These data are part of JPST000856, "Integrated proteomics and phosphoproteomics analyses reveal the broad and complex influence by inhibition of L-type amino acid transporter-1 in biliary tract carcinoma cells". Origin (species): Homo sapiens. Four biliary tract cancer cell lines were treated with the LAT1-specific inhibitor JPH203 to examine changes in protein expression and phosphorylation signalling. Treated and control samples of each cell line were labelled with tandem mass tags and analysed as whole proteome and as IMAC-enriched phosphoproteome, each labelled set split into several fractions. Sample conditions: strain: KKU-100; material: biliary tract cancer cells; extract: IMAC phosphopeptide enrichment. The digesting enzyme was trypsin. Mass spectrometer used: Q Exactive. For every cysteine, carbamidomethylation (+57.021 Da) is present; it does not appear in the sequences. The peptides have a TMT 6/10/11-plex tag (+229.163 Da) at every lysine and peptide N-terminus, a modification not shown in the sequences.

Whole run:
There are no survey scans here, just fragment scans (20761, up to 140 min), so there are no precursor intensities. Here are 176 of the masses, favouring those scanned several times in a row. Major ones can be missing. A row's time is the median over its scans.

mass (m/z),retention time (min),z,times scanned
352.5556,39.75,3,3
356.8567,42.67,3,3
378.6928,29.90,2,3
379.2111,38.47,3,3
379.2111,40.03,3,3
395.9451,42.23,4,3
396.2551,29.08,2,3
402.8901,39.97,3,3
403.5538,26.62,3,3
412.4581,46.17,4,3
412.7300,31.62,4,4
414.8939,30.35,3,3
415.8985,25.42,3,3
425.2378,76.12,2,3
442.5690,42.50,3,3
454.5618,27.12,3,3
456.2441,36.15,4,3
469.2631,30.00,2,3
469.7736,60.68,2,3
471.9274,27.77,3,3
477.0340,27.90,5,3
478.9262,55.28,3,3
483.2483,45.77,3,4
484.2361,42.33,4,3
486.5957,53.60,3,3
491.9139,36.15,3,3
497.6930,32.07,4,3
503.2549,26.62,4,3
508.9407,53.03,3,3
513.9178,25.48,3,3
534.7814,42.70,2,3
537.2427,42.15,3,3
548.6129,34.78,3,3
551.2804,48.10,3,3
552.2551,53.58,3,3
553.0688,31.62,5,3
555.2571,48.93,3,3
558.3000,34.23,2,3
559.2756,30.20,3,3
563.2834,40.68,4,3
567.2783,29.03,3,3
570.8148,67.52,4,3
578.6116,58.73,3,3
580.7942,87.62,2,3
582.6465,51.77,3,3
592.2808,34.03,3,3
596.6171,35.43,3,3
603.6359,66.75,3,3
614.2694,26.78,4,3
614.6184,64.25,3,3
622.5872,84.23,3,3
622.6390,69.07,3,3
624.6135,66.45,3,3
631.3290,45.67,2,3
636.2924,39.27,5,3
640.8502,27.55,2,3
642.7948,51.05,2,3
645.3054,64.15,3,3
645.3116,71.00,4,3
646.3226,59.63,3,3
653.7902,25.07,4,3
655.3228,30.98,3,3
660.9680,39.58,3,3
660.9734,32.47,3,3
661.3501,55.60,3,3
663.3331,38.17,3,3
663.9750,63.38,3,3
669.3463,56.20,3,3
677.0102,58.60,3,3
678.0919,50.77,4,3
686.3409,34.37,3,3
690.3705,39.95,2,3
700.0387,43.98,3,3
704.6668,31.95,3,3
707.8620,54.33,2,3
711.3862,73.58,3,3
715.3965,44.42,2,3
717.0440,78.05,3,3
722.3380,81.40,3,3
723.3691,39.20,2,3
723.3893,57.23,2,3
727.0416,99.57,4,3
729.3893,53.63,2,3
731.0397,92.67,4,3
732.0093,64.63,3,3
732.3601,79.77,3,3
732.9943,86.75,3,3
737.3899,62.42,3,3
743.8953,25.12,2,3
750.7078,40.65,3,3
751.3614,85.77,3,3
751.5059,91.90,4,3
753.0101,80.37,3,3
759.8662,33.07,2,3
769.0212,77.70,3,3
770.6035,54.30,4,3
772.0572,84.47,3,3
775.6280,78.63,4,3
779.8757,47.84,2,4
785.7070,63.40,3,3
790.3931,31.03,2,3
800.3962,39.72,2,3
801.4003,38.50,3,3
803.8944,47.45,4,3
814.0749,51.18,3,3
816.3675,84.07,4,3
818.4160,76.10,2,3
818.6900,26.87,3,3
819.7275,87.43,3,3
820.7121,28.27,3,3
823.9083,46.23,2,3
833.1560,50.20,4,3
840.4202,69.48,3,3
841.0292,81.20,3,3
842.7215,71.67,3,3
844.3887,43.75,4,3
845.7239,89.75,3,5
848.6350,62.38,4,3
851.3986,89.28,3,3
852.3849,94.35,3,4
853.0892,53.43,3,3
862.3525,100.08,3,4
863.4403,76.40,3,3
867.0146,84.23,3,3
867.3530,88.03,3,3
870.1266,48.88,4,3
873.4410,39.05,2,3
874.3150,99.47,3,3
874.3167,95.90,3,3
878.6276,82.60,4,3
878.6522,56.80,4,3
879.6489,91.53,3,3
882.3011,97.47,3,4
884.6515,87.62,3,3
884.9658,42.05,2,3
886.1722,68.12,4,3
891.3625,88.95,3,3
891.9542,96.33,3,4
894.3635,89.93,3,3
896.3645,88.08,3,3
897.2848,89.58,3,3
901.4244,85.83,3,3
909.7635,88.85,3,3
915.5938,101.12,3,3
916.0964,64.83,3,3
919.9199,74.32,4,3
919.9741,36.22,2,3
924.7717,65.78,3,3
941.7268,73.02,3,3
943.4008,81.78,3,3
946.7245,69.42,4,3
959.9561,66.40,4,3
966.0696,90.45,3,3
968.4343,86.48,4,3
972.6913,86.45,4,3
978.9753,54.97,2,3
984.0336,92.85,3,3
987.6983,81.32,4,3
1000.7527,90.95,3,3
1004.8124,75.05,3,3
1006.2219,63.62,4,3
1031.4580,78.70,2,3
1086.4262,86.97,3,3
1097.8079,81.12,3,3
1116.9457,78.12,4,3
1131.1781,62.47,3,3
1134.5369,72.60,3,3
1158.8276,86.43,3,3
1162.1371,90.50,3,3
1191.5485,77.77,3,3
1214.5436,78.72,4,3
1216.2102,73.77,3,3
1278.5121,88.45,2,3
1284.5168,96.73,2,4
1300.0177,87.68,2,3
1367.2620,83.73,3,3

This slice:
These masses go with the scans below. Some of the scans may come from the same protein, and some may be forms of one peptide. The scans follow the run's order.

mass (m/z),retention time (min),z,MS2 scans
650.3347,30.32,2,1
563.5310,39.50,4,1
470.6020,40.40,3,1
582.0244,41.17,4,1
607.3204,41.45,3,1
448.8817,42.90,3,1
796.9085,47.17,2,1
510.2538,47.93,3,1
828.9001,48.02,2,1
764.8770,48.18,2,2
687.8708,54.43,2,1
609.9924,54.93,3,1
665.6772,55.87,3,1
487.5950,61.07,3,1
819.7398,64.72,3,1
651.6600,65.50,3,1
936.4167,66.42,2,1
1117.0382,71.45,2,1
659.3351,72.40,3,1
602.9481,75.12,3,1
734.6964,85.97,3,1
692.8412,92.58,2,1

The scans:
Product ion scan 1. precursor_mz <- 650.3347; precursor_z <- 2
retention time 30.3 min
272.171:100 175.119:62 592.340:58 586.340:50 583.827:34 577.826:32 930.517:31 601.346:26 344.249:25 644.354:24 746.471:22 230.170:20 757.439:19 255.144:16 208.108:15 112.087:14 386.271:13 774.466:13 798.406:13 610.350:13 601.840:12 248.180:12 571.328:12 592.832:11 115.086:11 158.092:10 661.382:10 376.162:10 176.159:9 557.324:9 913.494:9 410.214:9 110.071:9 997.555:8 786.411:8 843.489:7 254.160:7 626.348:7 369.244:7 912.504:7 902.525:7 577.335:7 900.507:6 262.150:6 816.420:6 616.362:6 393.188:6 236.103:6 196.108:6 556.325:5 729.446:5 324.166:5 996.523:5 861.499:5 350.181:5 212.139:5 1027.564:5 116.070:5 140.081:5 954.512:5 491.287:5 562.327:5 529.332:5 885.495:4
Peak annotations: imm. R-17 (112.087), y(1)-17 (158.092), y(1) (175.119), tag ion (230.170), y(2)-18 (254.160), y(2)-17 (255.144), y(2) (272.171), b(1) (386.271), b(3)-17 (557.324), precursor-98^2 (601.346), b(4)-17 (644.354), b(4) (661.382), a(5) (746.471), b(5)-17 (757.439), b(5) (774.466), y(8)-98 (816.420), b(6)-18 (843.489), b(6) (861.499), b(7)-98 (930.517), b(8)-98 (1027.564)
First choice: RSTSLSS[Phospho]PR (prob. 99%)

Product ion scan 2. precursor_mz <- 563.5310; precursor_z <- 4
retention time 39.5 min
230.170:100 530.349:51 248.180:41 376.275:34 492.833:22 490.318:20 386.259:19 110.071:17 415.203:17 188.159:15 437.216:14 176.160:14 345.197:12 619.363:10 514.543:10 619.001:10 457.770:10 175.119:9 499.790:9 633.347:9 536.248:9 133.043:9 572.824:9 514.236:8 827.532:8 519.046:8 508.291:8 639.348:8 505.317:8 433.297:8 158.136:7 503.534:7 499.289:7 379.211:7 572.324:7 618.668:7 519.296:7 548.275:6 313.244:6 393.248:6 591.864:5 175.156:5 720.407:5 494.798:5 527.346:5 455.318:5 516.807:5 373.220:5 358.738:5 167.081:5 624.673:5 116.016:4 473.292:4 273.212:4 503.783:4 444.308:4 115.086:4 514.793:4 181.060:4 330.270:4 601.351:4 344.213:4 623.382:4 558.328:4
Peak annotations: tag ion (230.170), b(1) (345.197), y(1) (376.275), y(2) (433.297), b(6)-98^2 (437.216), y(4)^2 (444.308), y(5)^2 (492.833), y(6)-98^2 (527.346), y(3) (530.349), y(7)-98^2 (591.864)
First choice: DTSRS[Phospho]DES[Phospho]PKPGK (prob. 40%); else DTS[Phospho]RSDES[Phospho]PKPGK (prob. 30%); else DT[Phospho]SRSDES[Phospho]PKPGK (prob. 30%)
Too few site-determining ions to place the modification firmly.

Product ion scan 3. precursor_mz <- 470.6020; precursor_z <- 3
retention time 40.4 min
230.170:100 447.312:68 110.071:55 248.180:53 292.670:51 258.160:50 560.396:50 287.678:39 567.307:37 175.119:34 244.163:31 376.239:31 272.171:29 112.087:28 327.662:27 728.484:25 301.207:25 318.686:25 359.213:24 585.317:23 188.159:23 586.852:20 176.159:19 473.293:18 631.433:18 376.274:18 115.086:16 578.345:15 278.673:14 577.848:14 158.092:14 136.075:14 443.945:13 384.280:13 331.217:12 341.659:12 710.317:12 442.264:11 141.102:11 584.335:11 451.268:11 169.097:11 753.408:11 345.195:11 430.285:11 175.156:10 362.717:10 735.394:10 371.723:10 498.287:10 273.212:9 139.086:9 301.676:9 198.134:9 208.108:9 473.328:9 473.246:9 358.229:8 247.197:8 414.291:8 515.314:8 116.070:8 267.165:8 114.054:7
Peak annotations: imm. R-17 (112.087), y(1)-17 (158.092), y(1) (175.119), tag ion (230.170), y(3)^2 (244.163), y(4)-98^2 (278.673), y(4)^2 (327.662), y(2) (331.217), b(2) (430.285), a(3) (473.328)
First choice: SLAALAS[Phospho]RRR (prob. 35%); else QM[Oxidation]LVDMAK (prob. 5%)
Different peptides fit this precursor.

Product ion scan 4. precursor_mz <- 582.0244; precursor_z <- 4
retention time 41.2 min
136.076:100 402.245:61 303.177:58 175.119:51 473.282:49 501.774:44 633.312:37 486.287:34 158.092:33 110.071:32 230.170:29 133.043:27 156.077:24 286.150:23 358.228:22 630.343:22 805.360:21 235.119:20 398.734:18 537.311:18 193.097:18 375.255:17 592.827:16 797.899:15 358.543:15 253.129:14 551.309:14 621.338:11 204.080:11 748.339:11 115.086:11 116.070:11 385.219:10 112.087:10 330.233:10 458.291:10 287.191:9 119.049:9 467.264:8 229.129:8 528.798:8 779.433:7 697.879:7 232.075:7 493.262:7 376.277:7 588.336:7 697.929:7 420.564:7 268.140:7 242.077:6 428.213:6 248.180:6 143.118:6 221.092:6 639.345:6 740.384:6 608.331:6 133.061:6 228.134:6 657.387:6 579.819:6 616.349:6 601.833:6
Peak annotations: imm. H (110.071), imm. R-17 (112.087), imm. C(cam) (133.043), imm. Y (136.076), y(1)-17 (158.092), y(1) (175.119), int GY-28 (193.097), int CA-28 (204.080), int GY (221.092), int AVG (228.134), y(2)-17 (229.129), tag ion (230.170), int CA (232.075), y(3)-17 (286.150), b(1) (287.191), y(3) (303.177), a(2) (330.233), b(2) (358.228), y(4)-17 (385.219), b(6)^2 (398.734), y(4) (402.245), a(3) (458.291), b(7)^2 (467.264), y(5) (473.282), b(3) (486.287), b(8)-98^2 (501.774), b(9)-98^2 (551.309), b(10)-98^2 (601.833), b(11)-98^2 (630.343), y(6) (633.312), b(13)-98^2 (740.384), y(7) (748.339), b(6)-17 (779.433), b(14)-98^2 (797.899), y(8) (805.360)
First choice: GAQPGRHS[Phospho]VTGYGDCAVGAR (prob. 98%)

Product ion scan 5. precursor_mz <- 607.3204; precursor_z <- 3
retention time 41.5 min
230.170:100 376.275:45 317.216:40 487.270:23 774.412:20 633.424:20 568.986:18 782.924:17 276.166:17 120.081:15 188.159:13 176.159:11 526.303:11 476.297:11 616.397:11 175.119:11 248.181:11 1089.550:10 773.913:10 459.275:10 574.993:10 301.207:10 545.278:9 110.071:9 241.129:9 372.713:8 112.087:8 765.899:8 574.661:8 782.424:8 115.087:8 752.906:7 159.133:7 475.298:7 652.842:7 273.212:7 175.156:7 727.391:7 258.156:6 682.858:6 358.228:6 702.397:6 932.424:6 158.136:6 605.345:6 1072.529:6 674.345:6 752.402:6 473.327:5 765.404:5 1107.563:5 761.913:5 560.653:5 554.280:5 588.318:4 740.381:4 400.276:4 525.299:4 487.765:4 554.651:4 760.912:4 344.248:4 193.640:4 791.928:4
Peak annotations: imm. R-17 (112.087), imm. F (120.081), tag ion (230.170), a(1) (273.212), b(1) (301.207), y(3)^2 (317.216), b(2) (358.228), b(5)^2 (372.713), y(1) (376.275), a(3) (459.275), b(3) (487.270), b(7)-98^2 (487.765), b(8)-98^2 (545.278), precursor-98^3 (574.661), precursor-98^3 isotope (574.993), b(4) (588.318), y(3)-17 (616.397), y(3) (633.424), b(5)-17 (727.391), b(8)-98 (1089.550)
First choice: AGETRFT[Phospho]DTRK (prob. 99%)

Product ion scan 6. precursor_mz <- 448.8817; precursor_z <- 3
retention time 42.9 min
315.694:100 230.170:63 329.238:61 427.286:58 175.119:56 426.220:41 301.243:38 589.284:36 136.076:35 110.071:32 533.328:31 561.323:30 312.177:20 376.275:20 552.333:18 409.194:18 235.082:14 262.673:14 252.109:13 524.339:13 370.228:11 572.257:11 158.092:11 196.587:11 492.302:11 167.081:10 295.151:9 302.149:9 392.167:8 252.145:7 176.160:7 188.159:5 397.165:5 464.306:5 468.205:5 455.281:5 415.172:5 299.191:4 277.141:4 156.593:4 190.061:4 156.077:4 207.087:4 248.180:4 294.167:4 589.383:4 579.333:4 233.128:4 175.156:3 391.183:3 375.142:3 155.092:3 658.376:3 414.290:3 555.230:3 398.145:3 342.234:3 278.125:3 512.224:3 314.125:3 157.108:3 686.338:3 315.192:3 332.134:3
Peak annotations: imm. H (110.071), imm. Y (136.076), y(2)^2 (156.593), y(1)-18 (157.108), y(1)-17 (158.092), y(1) (175.119), tag ion (230.170), int NH (252.109), y(2)-18 (294.167), a(1) (301.243), y(2) (312.177), b(1) (329.238), y(3)-17 (409.194), int YNH (415.172), y(3) (426.220), a(2) (464.306), b(2) (492.302), int PYNH (512.224), b(3)-98 (561.323), y(4)-17 (572.257), y(4) (589.284), b(4)-98 (658.376), y(5) (686.338)
First choice: VYS[Phospho]PYNHR (prob. 99%)

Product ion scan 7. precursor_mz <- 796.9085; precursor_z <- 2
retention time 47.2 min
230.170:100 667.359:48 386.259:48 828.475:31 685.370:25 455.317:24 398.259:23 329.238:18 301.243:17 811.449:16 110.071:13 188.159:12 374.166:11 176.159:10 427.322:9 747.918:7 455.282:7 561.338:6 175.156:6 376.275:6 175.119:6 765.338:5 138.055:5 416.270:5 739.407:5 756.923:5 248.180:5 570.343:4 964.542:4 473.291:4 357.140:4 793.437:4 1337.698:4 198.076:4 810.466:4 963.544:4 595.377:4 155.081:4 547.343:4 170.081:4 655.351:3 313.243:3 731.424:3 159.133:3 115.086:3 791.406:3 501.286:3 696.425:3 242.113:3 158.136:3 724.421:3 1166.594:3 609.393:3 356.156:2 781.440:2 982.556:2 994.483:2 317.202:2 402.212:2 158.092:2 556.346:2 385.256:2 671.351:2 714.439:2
Peak annotations: tag ion (230.170), int PGS (242.113), a(1) (301.243), b(1) (329.238), y(4)-18 (356.156), y(4)-17 (357.140), y(4) (374.166), b(2)-98 (398.259), b(3)-98 (455.282), b(7)-98^2 (561.338), int DPK (570.343), int PKPG (609.393), b(5)-98 (667.359), int PKPGS (696.425), y(5) (731.424), precursor-98^2 (747.918), b(5) (765.338), y(6)-18 (810.466), y(6)-17 (811.449), y(6) (828.475), y(10)-98 (1166.594)
First choice: VS[Phospho]GPDPKPGSN (prob. 99%)

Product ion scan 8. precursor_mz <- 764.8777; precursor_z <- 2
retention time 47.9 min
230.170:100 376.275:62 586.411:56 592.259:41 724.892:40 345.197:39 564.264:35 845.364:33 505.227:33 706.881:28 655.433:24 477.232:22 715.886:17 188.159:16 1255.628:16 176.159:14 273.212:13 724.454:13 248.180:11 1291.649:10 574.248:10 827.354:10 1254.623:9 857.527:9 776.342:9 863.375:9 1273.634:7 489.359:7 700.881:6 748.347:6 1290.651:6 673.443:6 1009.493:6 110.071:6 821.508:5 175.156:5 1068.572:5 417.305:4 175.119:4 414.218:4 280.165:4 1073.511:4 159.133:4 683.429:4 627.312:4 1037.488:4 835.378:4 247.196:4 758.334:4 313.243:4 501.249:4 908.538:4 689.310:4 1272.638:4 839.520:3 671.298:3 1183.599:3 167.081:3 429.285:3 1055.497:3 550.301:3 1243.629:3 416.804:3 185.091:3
Peak annotations: int SP-18 (167.081), int SP (185.091), tag ion (230.170), b(1) (345.197), y(1) (376.275), a(2) (477.232), y(2) (489.359), b(2) (505.227), a(3) (564.264), b(3)-18 (574.248), y(3) (586.411), b(3) (592.259), y(4)-98 (655.433), b(4)-18 (671.298), b(4) (689.310), precursor-98^2 (715.886), a(5) (748.347), b(5)-18 (758.334), b(5) (776.342), y(6)-98 (839.520), b(6)-98 (845.364), b(8)-98 (1055.497)
First choice: DCSPSS[Phospho]PLK (prob. 90%); else DCSPS[Phospho]SPLK (prob. 5%)
Too few site-determining ions to place the modification firmly.

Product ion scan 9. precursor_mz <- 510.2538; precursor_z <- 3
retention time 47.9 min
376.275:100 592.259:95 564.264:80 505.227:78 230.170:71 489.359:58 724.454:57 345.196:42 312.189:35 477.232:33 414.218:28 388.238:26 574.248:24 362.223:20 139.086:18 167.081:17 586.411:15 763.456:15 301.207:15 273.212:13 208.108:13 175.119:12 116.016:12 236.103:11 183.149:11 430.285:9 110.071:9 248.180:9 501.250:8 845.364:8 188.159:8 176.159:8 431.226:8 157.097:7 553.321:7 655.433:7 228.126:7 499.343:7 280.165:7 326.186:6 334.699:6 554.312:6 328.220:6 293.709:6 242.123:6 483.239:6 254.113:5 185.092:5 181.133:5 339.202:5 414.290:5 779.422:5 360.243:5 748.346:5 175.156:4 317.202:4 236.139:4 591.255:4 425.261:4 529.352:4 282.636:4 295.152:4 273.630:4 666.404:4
Same neutral mass as scan 8, in a different charge state and at about the same time. Shared peaks include scan 8's b(1), b(2), b(3), y(1), y(2) and y(3).
Peak annotations: int SP-28 (157.097), int SP-18 (167.081), int SP (185.092), tag ion (230.170), y(3)^2 (293.709), a(1) (317.202), y(4)-98^2 (328.220), b(1) (345.196), y(1) (376.275), a(2) (477.232), y(2) (489.359), b(2) (505.227), a(3) (564.264), b(3)-18 (574.248), y(3) (586.411), b(3) (592.259), y(4)-98 (655.433), b(6)-98 (845.364)
First choice: DCSPSS[Phospho]PLK (prob. 95%)

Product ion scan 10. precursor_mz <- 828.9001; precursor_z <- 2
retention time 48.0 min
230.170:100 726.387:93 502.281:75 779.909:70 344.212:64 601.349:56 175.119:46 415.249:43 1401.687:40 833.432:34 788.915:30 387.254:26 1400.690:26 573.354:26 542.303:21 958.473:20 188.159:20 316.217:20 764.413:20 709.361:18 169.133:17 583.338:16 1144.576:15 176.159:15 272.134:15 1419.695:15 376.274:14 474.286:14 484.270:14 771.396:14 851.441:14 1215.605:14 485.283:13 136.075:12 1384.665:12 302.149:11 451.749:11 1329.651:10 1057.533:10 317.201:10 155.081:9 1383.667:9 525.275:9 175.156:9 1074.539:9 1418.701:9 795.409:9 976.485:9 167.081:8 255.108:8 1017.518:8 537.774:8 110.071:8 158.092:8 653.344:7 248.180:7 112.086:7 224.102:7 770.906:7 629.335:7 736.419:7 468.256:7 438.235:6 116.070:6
Peak annotations: imm. R-17 (112.086), imm. Y (136.075), int GP (155.081), y(1)-17 (158.092), y(1) (175.119), tag ion (230.170), y(2)-17 (272.134), a(1) (316.217), b(1) (344.212), a(2) (387.254), b(2) (415.249), int PSGPV (438.235), y(4)-17 (468.256), a(3) (474.286), b(3)-18 (484.270), y(4) (485.283), b(3) (502.281), y(5)-17 (525.275), y(5) (542.303), a(4) (573.354), b(4)-18 (583.338), b(4) (601.349), y(6) (629.335), y(7)-17 (709.361), y(7) (726.387), a(5) (736.419), b(5) (764.413), precursor-98^2 (779.909), y(8)-98 (795.409), b(6)-98 (833.432), y(9)-98 (958.473), b(8)-98 (1017.518), y(10)-98 (1057.533), b(9)-98 (1074.539), y(11)-98 (1144.576), y(12)-98 (1215.605)
First choice: NASVYS[Phospho]PSGPVNR (prob. 99%)

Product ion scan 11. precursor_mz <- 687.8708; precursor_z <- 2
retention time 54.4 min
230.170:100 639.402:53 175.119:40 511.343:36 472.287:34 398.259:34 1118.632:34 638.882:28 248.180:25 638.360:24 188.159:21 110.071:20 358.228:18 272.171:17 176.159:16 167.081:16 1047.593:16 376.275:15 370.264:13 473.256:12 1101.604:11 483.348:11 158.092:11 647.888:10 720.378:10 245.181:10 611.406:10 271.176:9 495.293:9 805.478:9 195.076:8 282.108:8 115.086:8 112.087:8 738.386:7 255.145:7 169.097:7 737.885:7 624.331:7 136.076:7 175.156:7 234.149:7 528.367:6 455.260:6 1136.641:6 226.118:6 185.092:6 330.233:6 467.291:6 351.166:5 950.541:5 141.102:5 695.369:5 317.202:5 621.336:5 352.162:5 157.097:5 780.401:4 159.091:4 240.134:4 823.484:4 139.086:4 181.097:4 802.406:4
Peak annotations: imm. R-17 (112.087), y(1)-17 (158.092), y(1) (175.119), tag ion (230.170), y(2)-17 (271.176), a(2) (370.264), b(2) (398.259), y(4)-17 (455.260), y(4) (472.287), a(3) (483.348), b(3) (511.343), a(4) (611.406), y(6)-98 (638.360), precursor-98^2 (638.882), b(4) (639.402), b(6)-98 (805.478), y(9)-98 (950.541)
First choice: PALQPS[Phospho]PSIR (prob. 98%)

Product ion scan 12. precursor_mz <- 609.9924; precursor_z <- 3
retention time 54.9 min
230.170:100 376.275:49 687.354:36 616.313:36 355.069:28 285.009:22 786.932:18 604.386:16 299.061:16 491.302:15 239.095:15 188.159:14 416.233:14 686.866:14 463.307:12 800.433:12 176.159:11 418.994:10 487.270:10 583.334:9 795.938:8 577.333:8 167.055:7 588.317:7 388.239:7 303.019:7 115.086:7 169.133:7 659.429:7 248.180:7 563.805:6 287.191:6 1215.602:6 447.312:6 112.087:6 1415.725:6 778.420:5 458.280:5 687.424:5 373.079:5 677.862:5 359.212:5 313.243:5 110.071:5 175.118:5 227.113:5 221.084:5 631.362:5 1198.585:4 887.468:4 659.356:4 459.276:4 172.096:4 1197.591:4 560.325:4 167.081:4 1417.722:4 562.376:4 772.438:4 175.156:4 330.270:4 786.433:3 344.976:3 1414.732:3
Peak annotations: imm. R-17 (112.087), tag ion (230.170), b(1) (287.191), y(1) (376.275), a(2) (388.239), b(2) (416.233), a(3) (459.276), b(3) (487.270), y(2) (491.302), b(9)-98^2 (563.805), precursor-98^3 (577.333), a(4) (588.317), y(3) (604.386), b(4) (616.313), a(5) (659.356), b(11)-98^2 (677.862), b(5) (687.354), y(4)-98 (687.424), a(6) (772.438), b(6) (800.433), b(7) (887.468)
First choice: GEAEALSRT[Phospho]LDK (prob. 95%)

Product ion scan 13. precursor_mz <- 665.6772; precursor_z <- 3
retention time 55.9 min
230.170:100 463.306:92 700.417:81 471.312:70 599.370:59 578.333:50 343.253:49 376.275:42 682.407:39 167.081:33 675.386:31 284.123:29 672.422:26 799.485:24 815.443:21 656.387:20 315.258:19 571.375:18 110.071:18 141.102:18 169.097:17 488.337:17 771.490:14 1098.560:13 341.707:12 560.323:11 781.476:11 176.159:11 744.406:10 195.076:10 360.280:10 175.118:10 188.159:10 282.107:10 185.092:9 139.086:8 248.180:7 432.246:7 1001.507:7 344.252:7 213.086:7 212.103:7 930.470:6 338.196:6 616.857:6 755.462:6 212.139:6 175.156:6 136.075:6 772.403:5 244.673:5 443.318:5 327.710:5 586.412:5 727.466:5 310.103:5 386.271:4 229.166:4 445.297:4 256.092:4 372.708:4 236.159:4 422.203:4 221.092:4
Peak annotations: int PA-28 (141.102), int PA (169.097), int PD-28 (185.092), int PD (213.086), tag ion (230.170), int PAD (284.123), a(1) (315.258), y(4)^2 (338.196), b(1) (343.253), y(5)-98^2 (372.708), y(1) (376.275), a(2) (443.318), y(2)-18 (445.297), y(2) (463.306), b(2) (471.312), y(3)-18 (560.323), a(3) (571.375), y(3) (578.333), b(3) (599.370), a(4) (672.422), y(4) (675.386), b(4)-18 (682.407), b(4) (700.417), y(5)-98 (744.406), a(5) (771.490), b(5)-18 (781.476), b(5) (799.485), y(6)-98 (815.443), y(7)-98 (930.470), y(8)-98 (1001.507), y(9)-98 (1098.560)
First choice: LQQTVPADAS[Phospho]PDSK (prob. 99%)

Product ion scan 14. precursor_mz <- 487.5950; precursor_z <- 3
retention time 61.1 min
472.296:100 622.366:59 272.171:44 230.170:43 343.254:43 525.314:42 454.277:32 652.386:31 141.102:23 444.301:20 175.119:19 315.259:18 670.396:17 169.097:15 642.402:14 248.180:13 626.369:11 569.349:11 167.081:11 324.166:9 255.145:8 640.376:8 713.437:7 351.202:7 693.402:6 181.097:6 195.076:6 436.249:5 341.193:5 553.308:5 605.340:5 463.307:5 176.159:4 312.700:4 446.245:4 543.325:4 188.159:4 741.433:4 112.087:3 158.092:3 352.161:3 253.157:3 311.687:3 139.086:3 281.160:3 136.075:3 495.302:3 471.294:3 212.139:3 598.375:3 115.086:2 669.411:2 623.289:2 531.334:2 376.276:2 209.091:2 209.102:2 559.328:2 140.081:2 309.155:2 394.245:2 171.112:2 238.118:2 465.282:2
Peak annotations: imm. R-17 (112.087), int AP-28 (141.102), y(1)-17 (158.092), int AP (169.097), y(1) (175.119), tag ion (230.170), y(2)-17 (255.145), y(2) (272.171), y(6)-98^2 (311.687), a(1) (315.259), y(3)-98 (341.193), b(1) (343.254), y(6)-17^2 (352.161), a(2) (444.301), y(4)-98 (454.277), b(2) (472.296), y(5)-98 (525.314), b(3) (569.349), y(6)-98 (622.366), y(5) (623.289), a(4) (642.402), b(4)-18 (652.386), b(4) (670.396), y(7)-98 (693.402), a(5) (713.437), b(5) (741.433)
First choice: LEPTAPALS[Phospho]PR (prob. 99%)

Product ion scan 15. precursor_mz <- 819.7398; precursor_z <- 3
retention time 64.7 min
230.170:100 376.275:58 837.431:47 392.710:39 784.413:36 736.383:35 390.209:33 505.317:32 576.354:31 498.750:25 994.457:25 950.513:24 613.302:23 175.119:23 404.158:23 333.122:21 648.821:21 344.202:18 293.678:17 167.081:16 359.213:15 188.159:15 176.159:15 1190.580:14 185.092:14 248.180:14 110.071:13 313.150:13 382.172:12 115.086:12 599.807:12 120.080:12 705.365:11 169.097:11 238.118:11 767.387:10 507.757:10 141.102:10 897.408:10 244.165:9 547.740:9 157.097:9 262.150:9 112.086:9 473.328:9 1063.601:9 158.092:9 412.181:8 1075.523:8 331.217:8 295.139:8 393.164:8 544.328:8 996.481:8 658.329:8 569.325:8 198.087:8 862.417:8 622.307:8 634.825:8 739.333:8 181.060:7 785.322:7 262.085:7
Peak annotations: imm. R-17 (112.086), tag ion (230.170), int TC (262.085), b(3)^2 (293.678), a(1) (331.217), int TCA (333.122), b(1) (359.213), y(1) (376.275), b(5)-98^2 (392.710), b(7)-98^2 (498.750), y(2) (505.317), b(7)^2 (547.740), b(3)-17 (569.325), y(3) (576.354), b(9)-98^2 (613.302), b(10)-98^2 (648.821), b(11)-98^2 (705.365), y(4) (736.383), b(5)-98 (784.413), y(5) (837.431), y(6) (950.513), y(7) (1063.601)
First choice: EARES[Phospho]PDTQALLTCAEK (prob. 99%)

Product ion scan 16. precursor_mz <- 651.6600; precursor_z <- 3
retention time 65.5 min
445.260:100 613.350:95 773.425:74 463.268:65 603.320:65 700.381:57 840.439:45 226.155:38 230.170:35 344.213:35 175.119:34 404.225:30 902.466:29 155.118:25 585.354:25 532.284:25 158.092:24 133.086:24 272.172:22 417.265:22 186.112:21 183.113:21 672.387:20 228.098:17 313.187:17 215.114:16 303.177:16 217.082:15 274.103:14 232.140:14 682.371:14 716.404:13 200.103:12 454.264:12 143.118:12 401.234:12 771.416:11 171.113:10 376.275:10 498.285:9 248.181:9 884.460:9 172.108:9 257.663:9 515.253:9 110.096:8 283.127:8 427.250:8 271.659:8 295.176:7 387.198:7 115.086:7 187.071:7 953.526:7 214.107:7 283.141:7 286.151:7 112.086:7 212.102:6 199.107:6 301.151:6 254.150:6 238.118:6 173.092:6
Peak annotations: imm. R-17 (112.086), int GL-28 (143.118), y(1)-17 (158.092), int GL (171.113), int AQ-28 (172.108), int TA (173.092), y(1) (175.119), int EG (187.071), int TP (199.107), int AQ (200.103), y(2)-17 (215.114), tag ion (230.170), y(2) (232.140), int AQT-18 (283.141), y(3)-17 (286.151), int AQT (301.151), y(3) (303.177), int LAQ (313.187), b(1) (344.213), y(4)-17 (387.198), y(4) (404.225), a(2) (417.265), b(2)-18 (427.250), b(2) (445.260), y(5)-17 (515.253), y(5) (532.284), a(4) (585.354), y(6) (603.320), b(4) (613.350), a(5) (672.387), b(5)-18 (682.371), b(5) (700.381), y(7) (716.404), b(6) (771.416), y(8) (773.425), b(7)-98 (840.439), y(9)-18 (884.460), y(9) (902.466), b(8)-98 (953.526)
First choice: NTPASAS[Phospho]LEGLAQTAGR (prob. 99%)

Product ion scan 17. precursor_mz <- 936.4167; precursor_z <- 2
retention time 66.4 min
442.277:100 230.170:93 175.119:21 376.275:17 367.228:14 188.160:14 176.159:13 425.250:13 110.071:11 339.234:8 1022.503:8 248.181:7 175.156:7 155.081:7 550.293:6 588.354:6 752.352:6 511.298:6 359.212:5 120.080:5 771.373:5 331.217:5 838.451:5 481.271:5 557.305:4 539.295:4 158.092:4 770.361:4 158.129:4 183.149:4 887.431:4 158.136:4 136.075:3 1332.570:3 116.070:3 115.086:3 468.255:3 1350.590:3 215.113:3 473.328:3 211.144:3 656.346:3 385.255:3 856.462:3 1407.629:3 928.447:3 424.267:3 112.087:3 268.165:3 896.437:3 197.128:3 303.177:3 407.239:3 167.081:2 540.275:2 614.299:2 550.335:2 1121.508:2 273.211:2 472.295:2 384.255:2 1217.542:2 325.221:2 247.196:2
Peak annotations: imm. H (110.071), imm. R-17 (112.087), imm. F (120.080), int GP (155.081), y(1)-17 (158.092), y(1) (175.119), int PL-28 (183.149), int PL (211.144), tag ion (230.170), int GPL (268.165), a(1) (339.234), b(1) (367.228), y(3) (385.255), y(4)-18 (424.267), y(4)-17 (425.250), y(4) (442.277), b(2) (481.271), y(5)-17 (540.275), b(3)-18 (550.293), y(5) (557.305), b(5)-98 (752.352), precursor-98^2 (887.431), y(9) (1022.503), b(9)-98 (1217.542), b(10)-98 (1332.570), y(13)-98 (1407.629)
First choice: HNSS[Phospho]DGFFNN[Deamidated]GPLR (prob. 80%)

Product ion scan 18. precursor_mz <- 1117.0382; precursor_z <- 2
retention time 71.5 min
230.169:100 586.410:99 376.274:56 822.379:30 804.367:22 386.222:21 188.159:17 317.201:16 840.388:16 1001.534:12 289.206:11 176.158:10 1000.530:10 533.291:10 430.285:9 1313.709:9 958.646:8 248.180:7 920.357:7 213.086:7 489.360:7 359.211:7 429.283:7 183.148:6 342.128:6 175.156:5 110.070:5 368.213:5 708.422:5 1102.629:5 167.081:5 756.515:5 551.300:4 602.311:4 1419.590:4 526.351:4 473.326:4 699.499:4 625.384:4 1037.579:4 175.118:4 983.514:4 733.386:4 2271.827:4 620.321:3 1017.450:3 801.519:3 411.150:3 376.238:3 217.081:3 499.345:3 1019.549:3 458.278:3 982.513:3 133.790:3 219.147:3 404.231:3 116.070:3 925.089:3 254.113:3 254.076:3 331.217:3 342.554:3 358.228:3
Peak annotations: int DP (213.086), int ES (217.081), tag ion (230.169), a(1) (289.206), b(1) (317.201), int PDE (342.128), a(2) (376.238), y(1) (376.274), b(2)-18 (386.222), b(2) (404.231), y(2) (489.360), b(3)-18 (533.291), b(3) (551.300), y(3) (586.410), b(4)-98 (620.321), y(4) (699.499), y(5) (756.515), b(6)-98 (822.379), b(6) (920.357), y(10) (1313.709)
First choice: SSFS[Phospho]SDPDESEGIPLK (prob. 50%); else SSFSS[Phospho]DPDESEGIPLK (prob. 50%)
Too few site-determining ions to place the modification firmly.

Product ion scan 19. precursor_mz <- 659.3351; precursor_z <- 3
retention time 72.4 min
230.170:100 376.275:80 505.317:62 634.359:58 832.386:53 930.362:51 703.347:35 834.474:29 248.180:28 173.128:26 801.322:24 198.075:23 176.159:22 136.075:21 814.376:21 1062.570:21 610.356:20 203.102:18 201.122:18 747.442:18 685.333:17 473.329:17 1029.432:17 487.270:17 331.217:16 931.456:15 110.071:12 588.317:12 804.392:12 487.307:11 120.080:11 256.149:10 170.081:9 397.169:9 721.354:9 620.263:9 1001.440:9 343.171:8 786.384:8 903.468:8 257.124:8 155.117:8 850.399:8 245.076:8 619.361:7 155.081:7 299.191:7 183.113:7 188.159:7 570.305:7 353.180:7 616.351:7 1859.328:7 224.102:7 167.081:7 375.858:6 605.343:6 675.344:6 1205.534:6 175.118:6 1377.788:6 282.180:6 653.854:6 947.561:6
Peak annotations: int LS-28 (173.128), int LS-18 (183.113), int LS (201.122), tag ion (230.170), int DE (245.076), b(1) (331.217), y(1) (376.275), b(3)-98 (487.270), y(2)-18 (487.307), y(2) (505.317), b(4)-98 (588.317), y(3)-18 (616.351), y(3) (634.359), b(5)-98 (703.347), y(4) (747.442), b(5) (801.322), b(6)-98 (832.386), y(5) (834.474), b(6) (930.362), b(7)-98 (931.456), y(6) (947.561), a(7) (1001.440), b(7) (1029.432)
First choice: TSS[Phospho]TDEVLSLEEK (prob. 45%); else TS[Phospho]STDEVLSLEEK (prob. 40%); else TSST[Phospho]DEVLSLEEK (prob. 10%)
Too few site-determining ions to place the modification firmly.

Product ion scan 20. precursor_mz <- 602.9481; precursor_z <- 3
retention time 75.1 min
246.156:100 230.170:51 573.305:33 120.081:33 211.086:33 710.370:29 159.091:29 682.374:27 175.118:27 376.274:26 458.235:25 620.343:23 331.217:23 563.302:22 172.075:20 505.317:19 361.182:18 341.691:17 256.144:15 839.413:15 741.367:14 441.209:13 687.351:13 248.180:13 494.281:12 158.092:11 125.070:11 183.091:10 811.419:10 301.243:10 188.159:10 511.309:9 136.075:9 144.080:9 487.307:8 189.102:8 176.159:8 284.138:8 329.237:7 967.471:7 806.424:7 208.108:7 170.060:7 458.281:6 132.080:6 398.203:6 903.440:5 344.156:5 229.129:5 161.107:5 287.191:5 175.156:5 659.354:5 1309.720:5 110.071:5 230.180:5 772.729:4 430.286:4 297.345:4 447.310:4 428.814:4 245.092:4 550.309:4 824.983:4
Peak annotations: imm. F (120.081), imm. W (159.091), tag ion (230.170), a(1) (301.243), b(1) (329.237), y(1) (376.274), a(2) (430.286), b(2) (458.281), y(2)-18 (487.307), y(2) (505.317), b(3) (573.305), y(3) (620.343), a(4) (659.354), b(4) (687.351), y(4) (806.424), b(6)-98 (903.440)
First choice: VEDNFS[Phospho]WDEK (prob. 99%)

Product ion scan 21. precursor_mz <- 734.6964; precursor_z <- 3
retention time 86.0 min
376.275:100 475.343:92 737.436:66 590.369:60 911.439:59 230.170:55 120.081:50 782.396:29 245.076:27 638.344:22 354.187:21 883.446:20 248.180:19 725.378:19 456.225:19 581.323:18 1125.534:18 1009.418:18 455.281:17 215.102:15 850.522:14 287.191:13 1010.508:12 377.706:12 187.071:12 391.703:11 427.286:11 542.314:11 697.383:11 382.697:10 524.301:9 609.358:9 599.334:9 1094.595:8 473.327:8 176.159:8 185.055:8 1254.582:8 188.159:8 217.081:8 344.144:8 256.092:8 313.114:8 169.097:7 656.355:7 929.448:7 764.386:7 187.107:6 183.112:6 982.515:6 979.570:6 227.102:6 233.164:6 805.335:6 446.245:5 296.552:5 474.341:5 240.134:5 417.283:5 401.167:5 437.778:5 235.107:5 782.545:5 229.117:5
Peak annotations: imm. F (120.081), int PA (169.097), int GE (187.071), int VD-28 (187.107), int VD (215.102), int DE-28 (217.081), int EV (229.117), tag ion (230.170), int DE (245.076), b(1) (287.191), int EVD (344.144), y(1) (376.275), int GEVD (401.167), a(3) (427.286), b(3) (455.281), y(2) (475.343), b(4)-18 (524.301), b(4) (542.314), b(5)-18 (581.323), y(3) (590.369), b(5) (599.334), b(6)-18 (638.344), b(6) (656.355), b(7)-98 (725.378), y(4) (737.436), b(8)-98 (782.396), b(7)-18 (805.335), y(5) (850.522), b(9)-98 (911.439), y(6) (979.570), b(9) (1009.418), b(10)-98 (1010.508), y(7) (1094.595), b(11)-98 (1125.534), b(12)-98 (1254.582)
First choice: GPASGGS[Phospho]GEVDELFDVK (prob. 98%)

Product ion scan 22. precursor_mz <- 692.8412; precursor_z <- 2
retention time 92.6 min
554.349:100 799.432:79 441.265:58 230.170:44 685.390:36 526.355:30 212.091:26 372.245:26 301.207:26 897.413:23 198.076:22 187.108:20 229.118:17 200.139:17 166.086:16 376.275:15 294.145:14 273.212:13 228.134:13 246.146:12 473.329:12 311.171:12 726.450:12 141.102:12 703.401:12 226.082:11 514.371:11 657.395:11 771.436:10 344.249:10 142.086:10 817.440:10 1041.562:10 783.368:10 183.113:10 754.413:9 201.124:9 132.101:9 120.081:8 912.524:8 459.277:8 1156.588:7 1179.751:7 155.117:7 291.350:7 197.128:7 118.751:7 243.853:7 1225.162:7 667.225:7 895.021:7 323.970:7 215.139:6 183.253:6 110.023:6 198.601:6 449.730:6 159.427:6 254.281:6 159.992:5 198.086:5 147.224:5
Peak annotations: y(1) (132.101), y(2)-18 (228.134), y(2)-17 (229.118), tag ion (230.170), y(2) (246.146), a(1) (273.212), b(1) (301.207), a(2) (344.249), b(2) (372.245), b(3)-98 (441.265), b(4)-98 (554.349), b(5)-98 (685.390), b(5) (783.368), b(6)-98 (799.432), b(6) (897.413), b(7)-98 (912.524), b(8)-98 (1041.562)
First choice: AAS[Phospho]LMNLENI (prob. 99%)

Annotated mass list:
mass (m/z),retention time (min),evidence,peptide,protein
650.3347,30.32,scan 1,RSTSLSS[Phospho]PR,TOPORS
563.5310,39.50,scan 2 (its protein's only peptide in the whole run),DTSRS[Phospho]DES[Phospho]PKPGK (site uncertain),ANLN (rests on one peptide)
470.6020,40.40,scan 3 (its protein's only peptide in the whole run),SLAALAS[Phospho]RRR (only a guess),"MRPL20, if the peptide is right (rests on one peptide)"
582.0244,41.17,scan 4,GAQPGRHS[Phospho]VTGYGDCAVGAR,AJUBA
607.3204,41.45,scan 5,AGETRFT[Phospho]DTRK,EEF2
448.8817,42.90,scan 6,VYS[Phospho]PYNHR,TOPORS
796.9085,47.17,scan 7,VS[Phospho]GPDPKPGSN,UBA1
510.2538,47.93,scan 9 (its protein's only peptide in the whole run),DCSPSS[Phospho]PLK,DMXL1 (rests on one peptide)
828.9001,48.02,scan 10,NASVYS[Phospho]PSGPVNR,TOPORS
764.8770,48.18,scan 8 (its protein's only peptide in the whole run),DCSPSS[Phospho]PLK (site uncertain),DMXL1 (rests on one peptide)
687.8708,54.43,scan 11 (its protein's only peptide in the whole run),PALQPS[Phospho]PSIR,TBC1D10A (rests on one peptide)
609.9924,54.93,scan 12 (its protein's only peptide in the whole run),GEAEALSRT[Phospho]LDK,PYM1 (rests on one peptide)
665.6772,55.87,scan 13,LQQTVPADAS[Phospho]PDSK,TOPORS
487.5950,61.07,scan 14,LEPTAPALS[Phospho]PR,AJUBA
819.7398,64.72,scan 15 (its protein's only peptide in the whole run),EARES[Phospho]PDTQALLTCAEK,TMEM44 (rests on one peptide)
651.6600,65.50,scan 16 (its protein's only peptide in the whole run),NTPASAS[Phospho]LEGLAQTAGR,TMEM237 (rests on one peptide)
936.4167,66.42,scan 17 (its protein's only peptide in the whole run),HNSS[Phospho]DGFFNN[Deamidated]GPLR (uncertain),"GPBP1L1, if the peptide is right (rests on one peptide)"
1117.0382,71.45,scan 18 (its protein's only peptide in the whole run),SSFS[Phospho]SDPDESEGIPLK (site uncertain),MKI67 (rests on one peptide)
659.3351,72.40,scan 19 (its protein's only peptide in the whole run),TSS[Phospho]TDEVLSLEEK (site uncertain),TCF3 (rests on one peptide)
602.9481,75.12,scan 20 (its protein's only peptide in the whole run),VEDNFS[Phospho]WDEK,ZNF397 (rests on one peptide)
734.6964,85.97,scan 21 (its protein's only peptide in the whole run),GPASGGS[Phospho]GEVDELFDVK,COPE (rests on one peptide)
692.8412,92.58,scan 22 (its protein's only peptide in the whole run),AAS[Phospho]LMNLENI,SCLT1 (rests on one peptide)

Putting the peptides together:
- Scans 1, 6, 10 and 13: 4 peptides of E3 ubiquitin-protein ligase Topors (TOPORS, Q9NS56). These scans cover residues 89-102, 189-201, 564-572 and 583-590 of its 1045 residues.
- Scans 4 and 14: 2 peptides of LIM domain-containing protein ajuba (AJUBA, Q96IF1). These scans cover residues 111-121 and 256-275 of its 538 residues.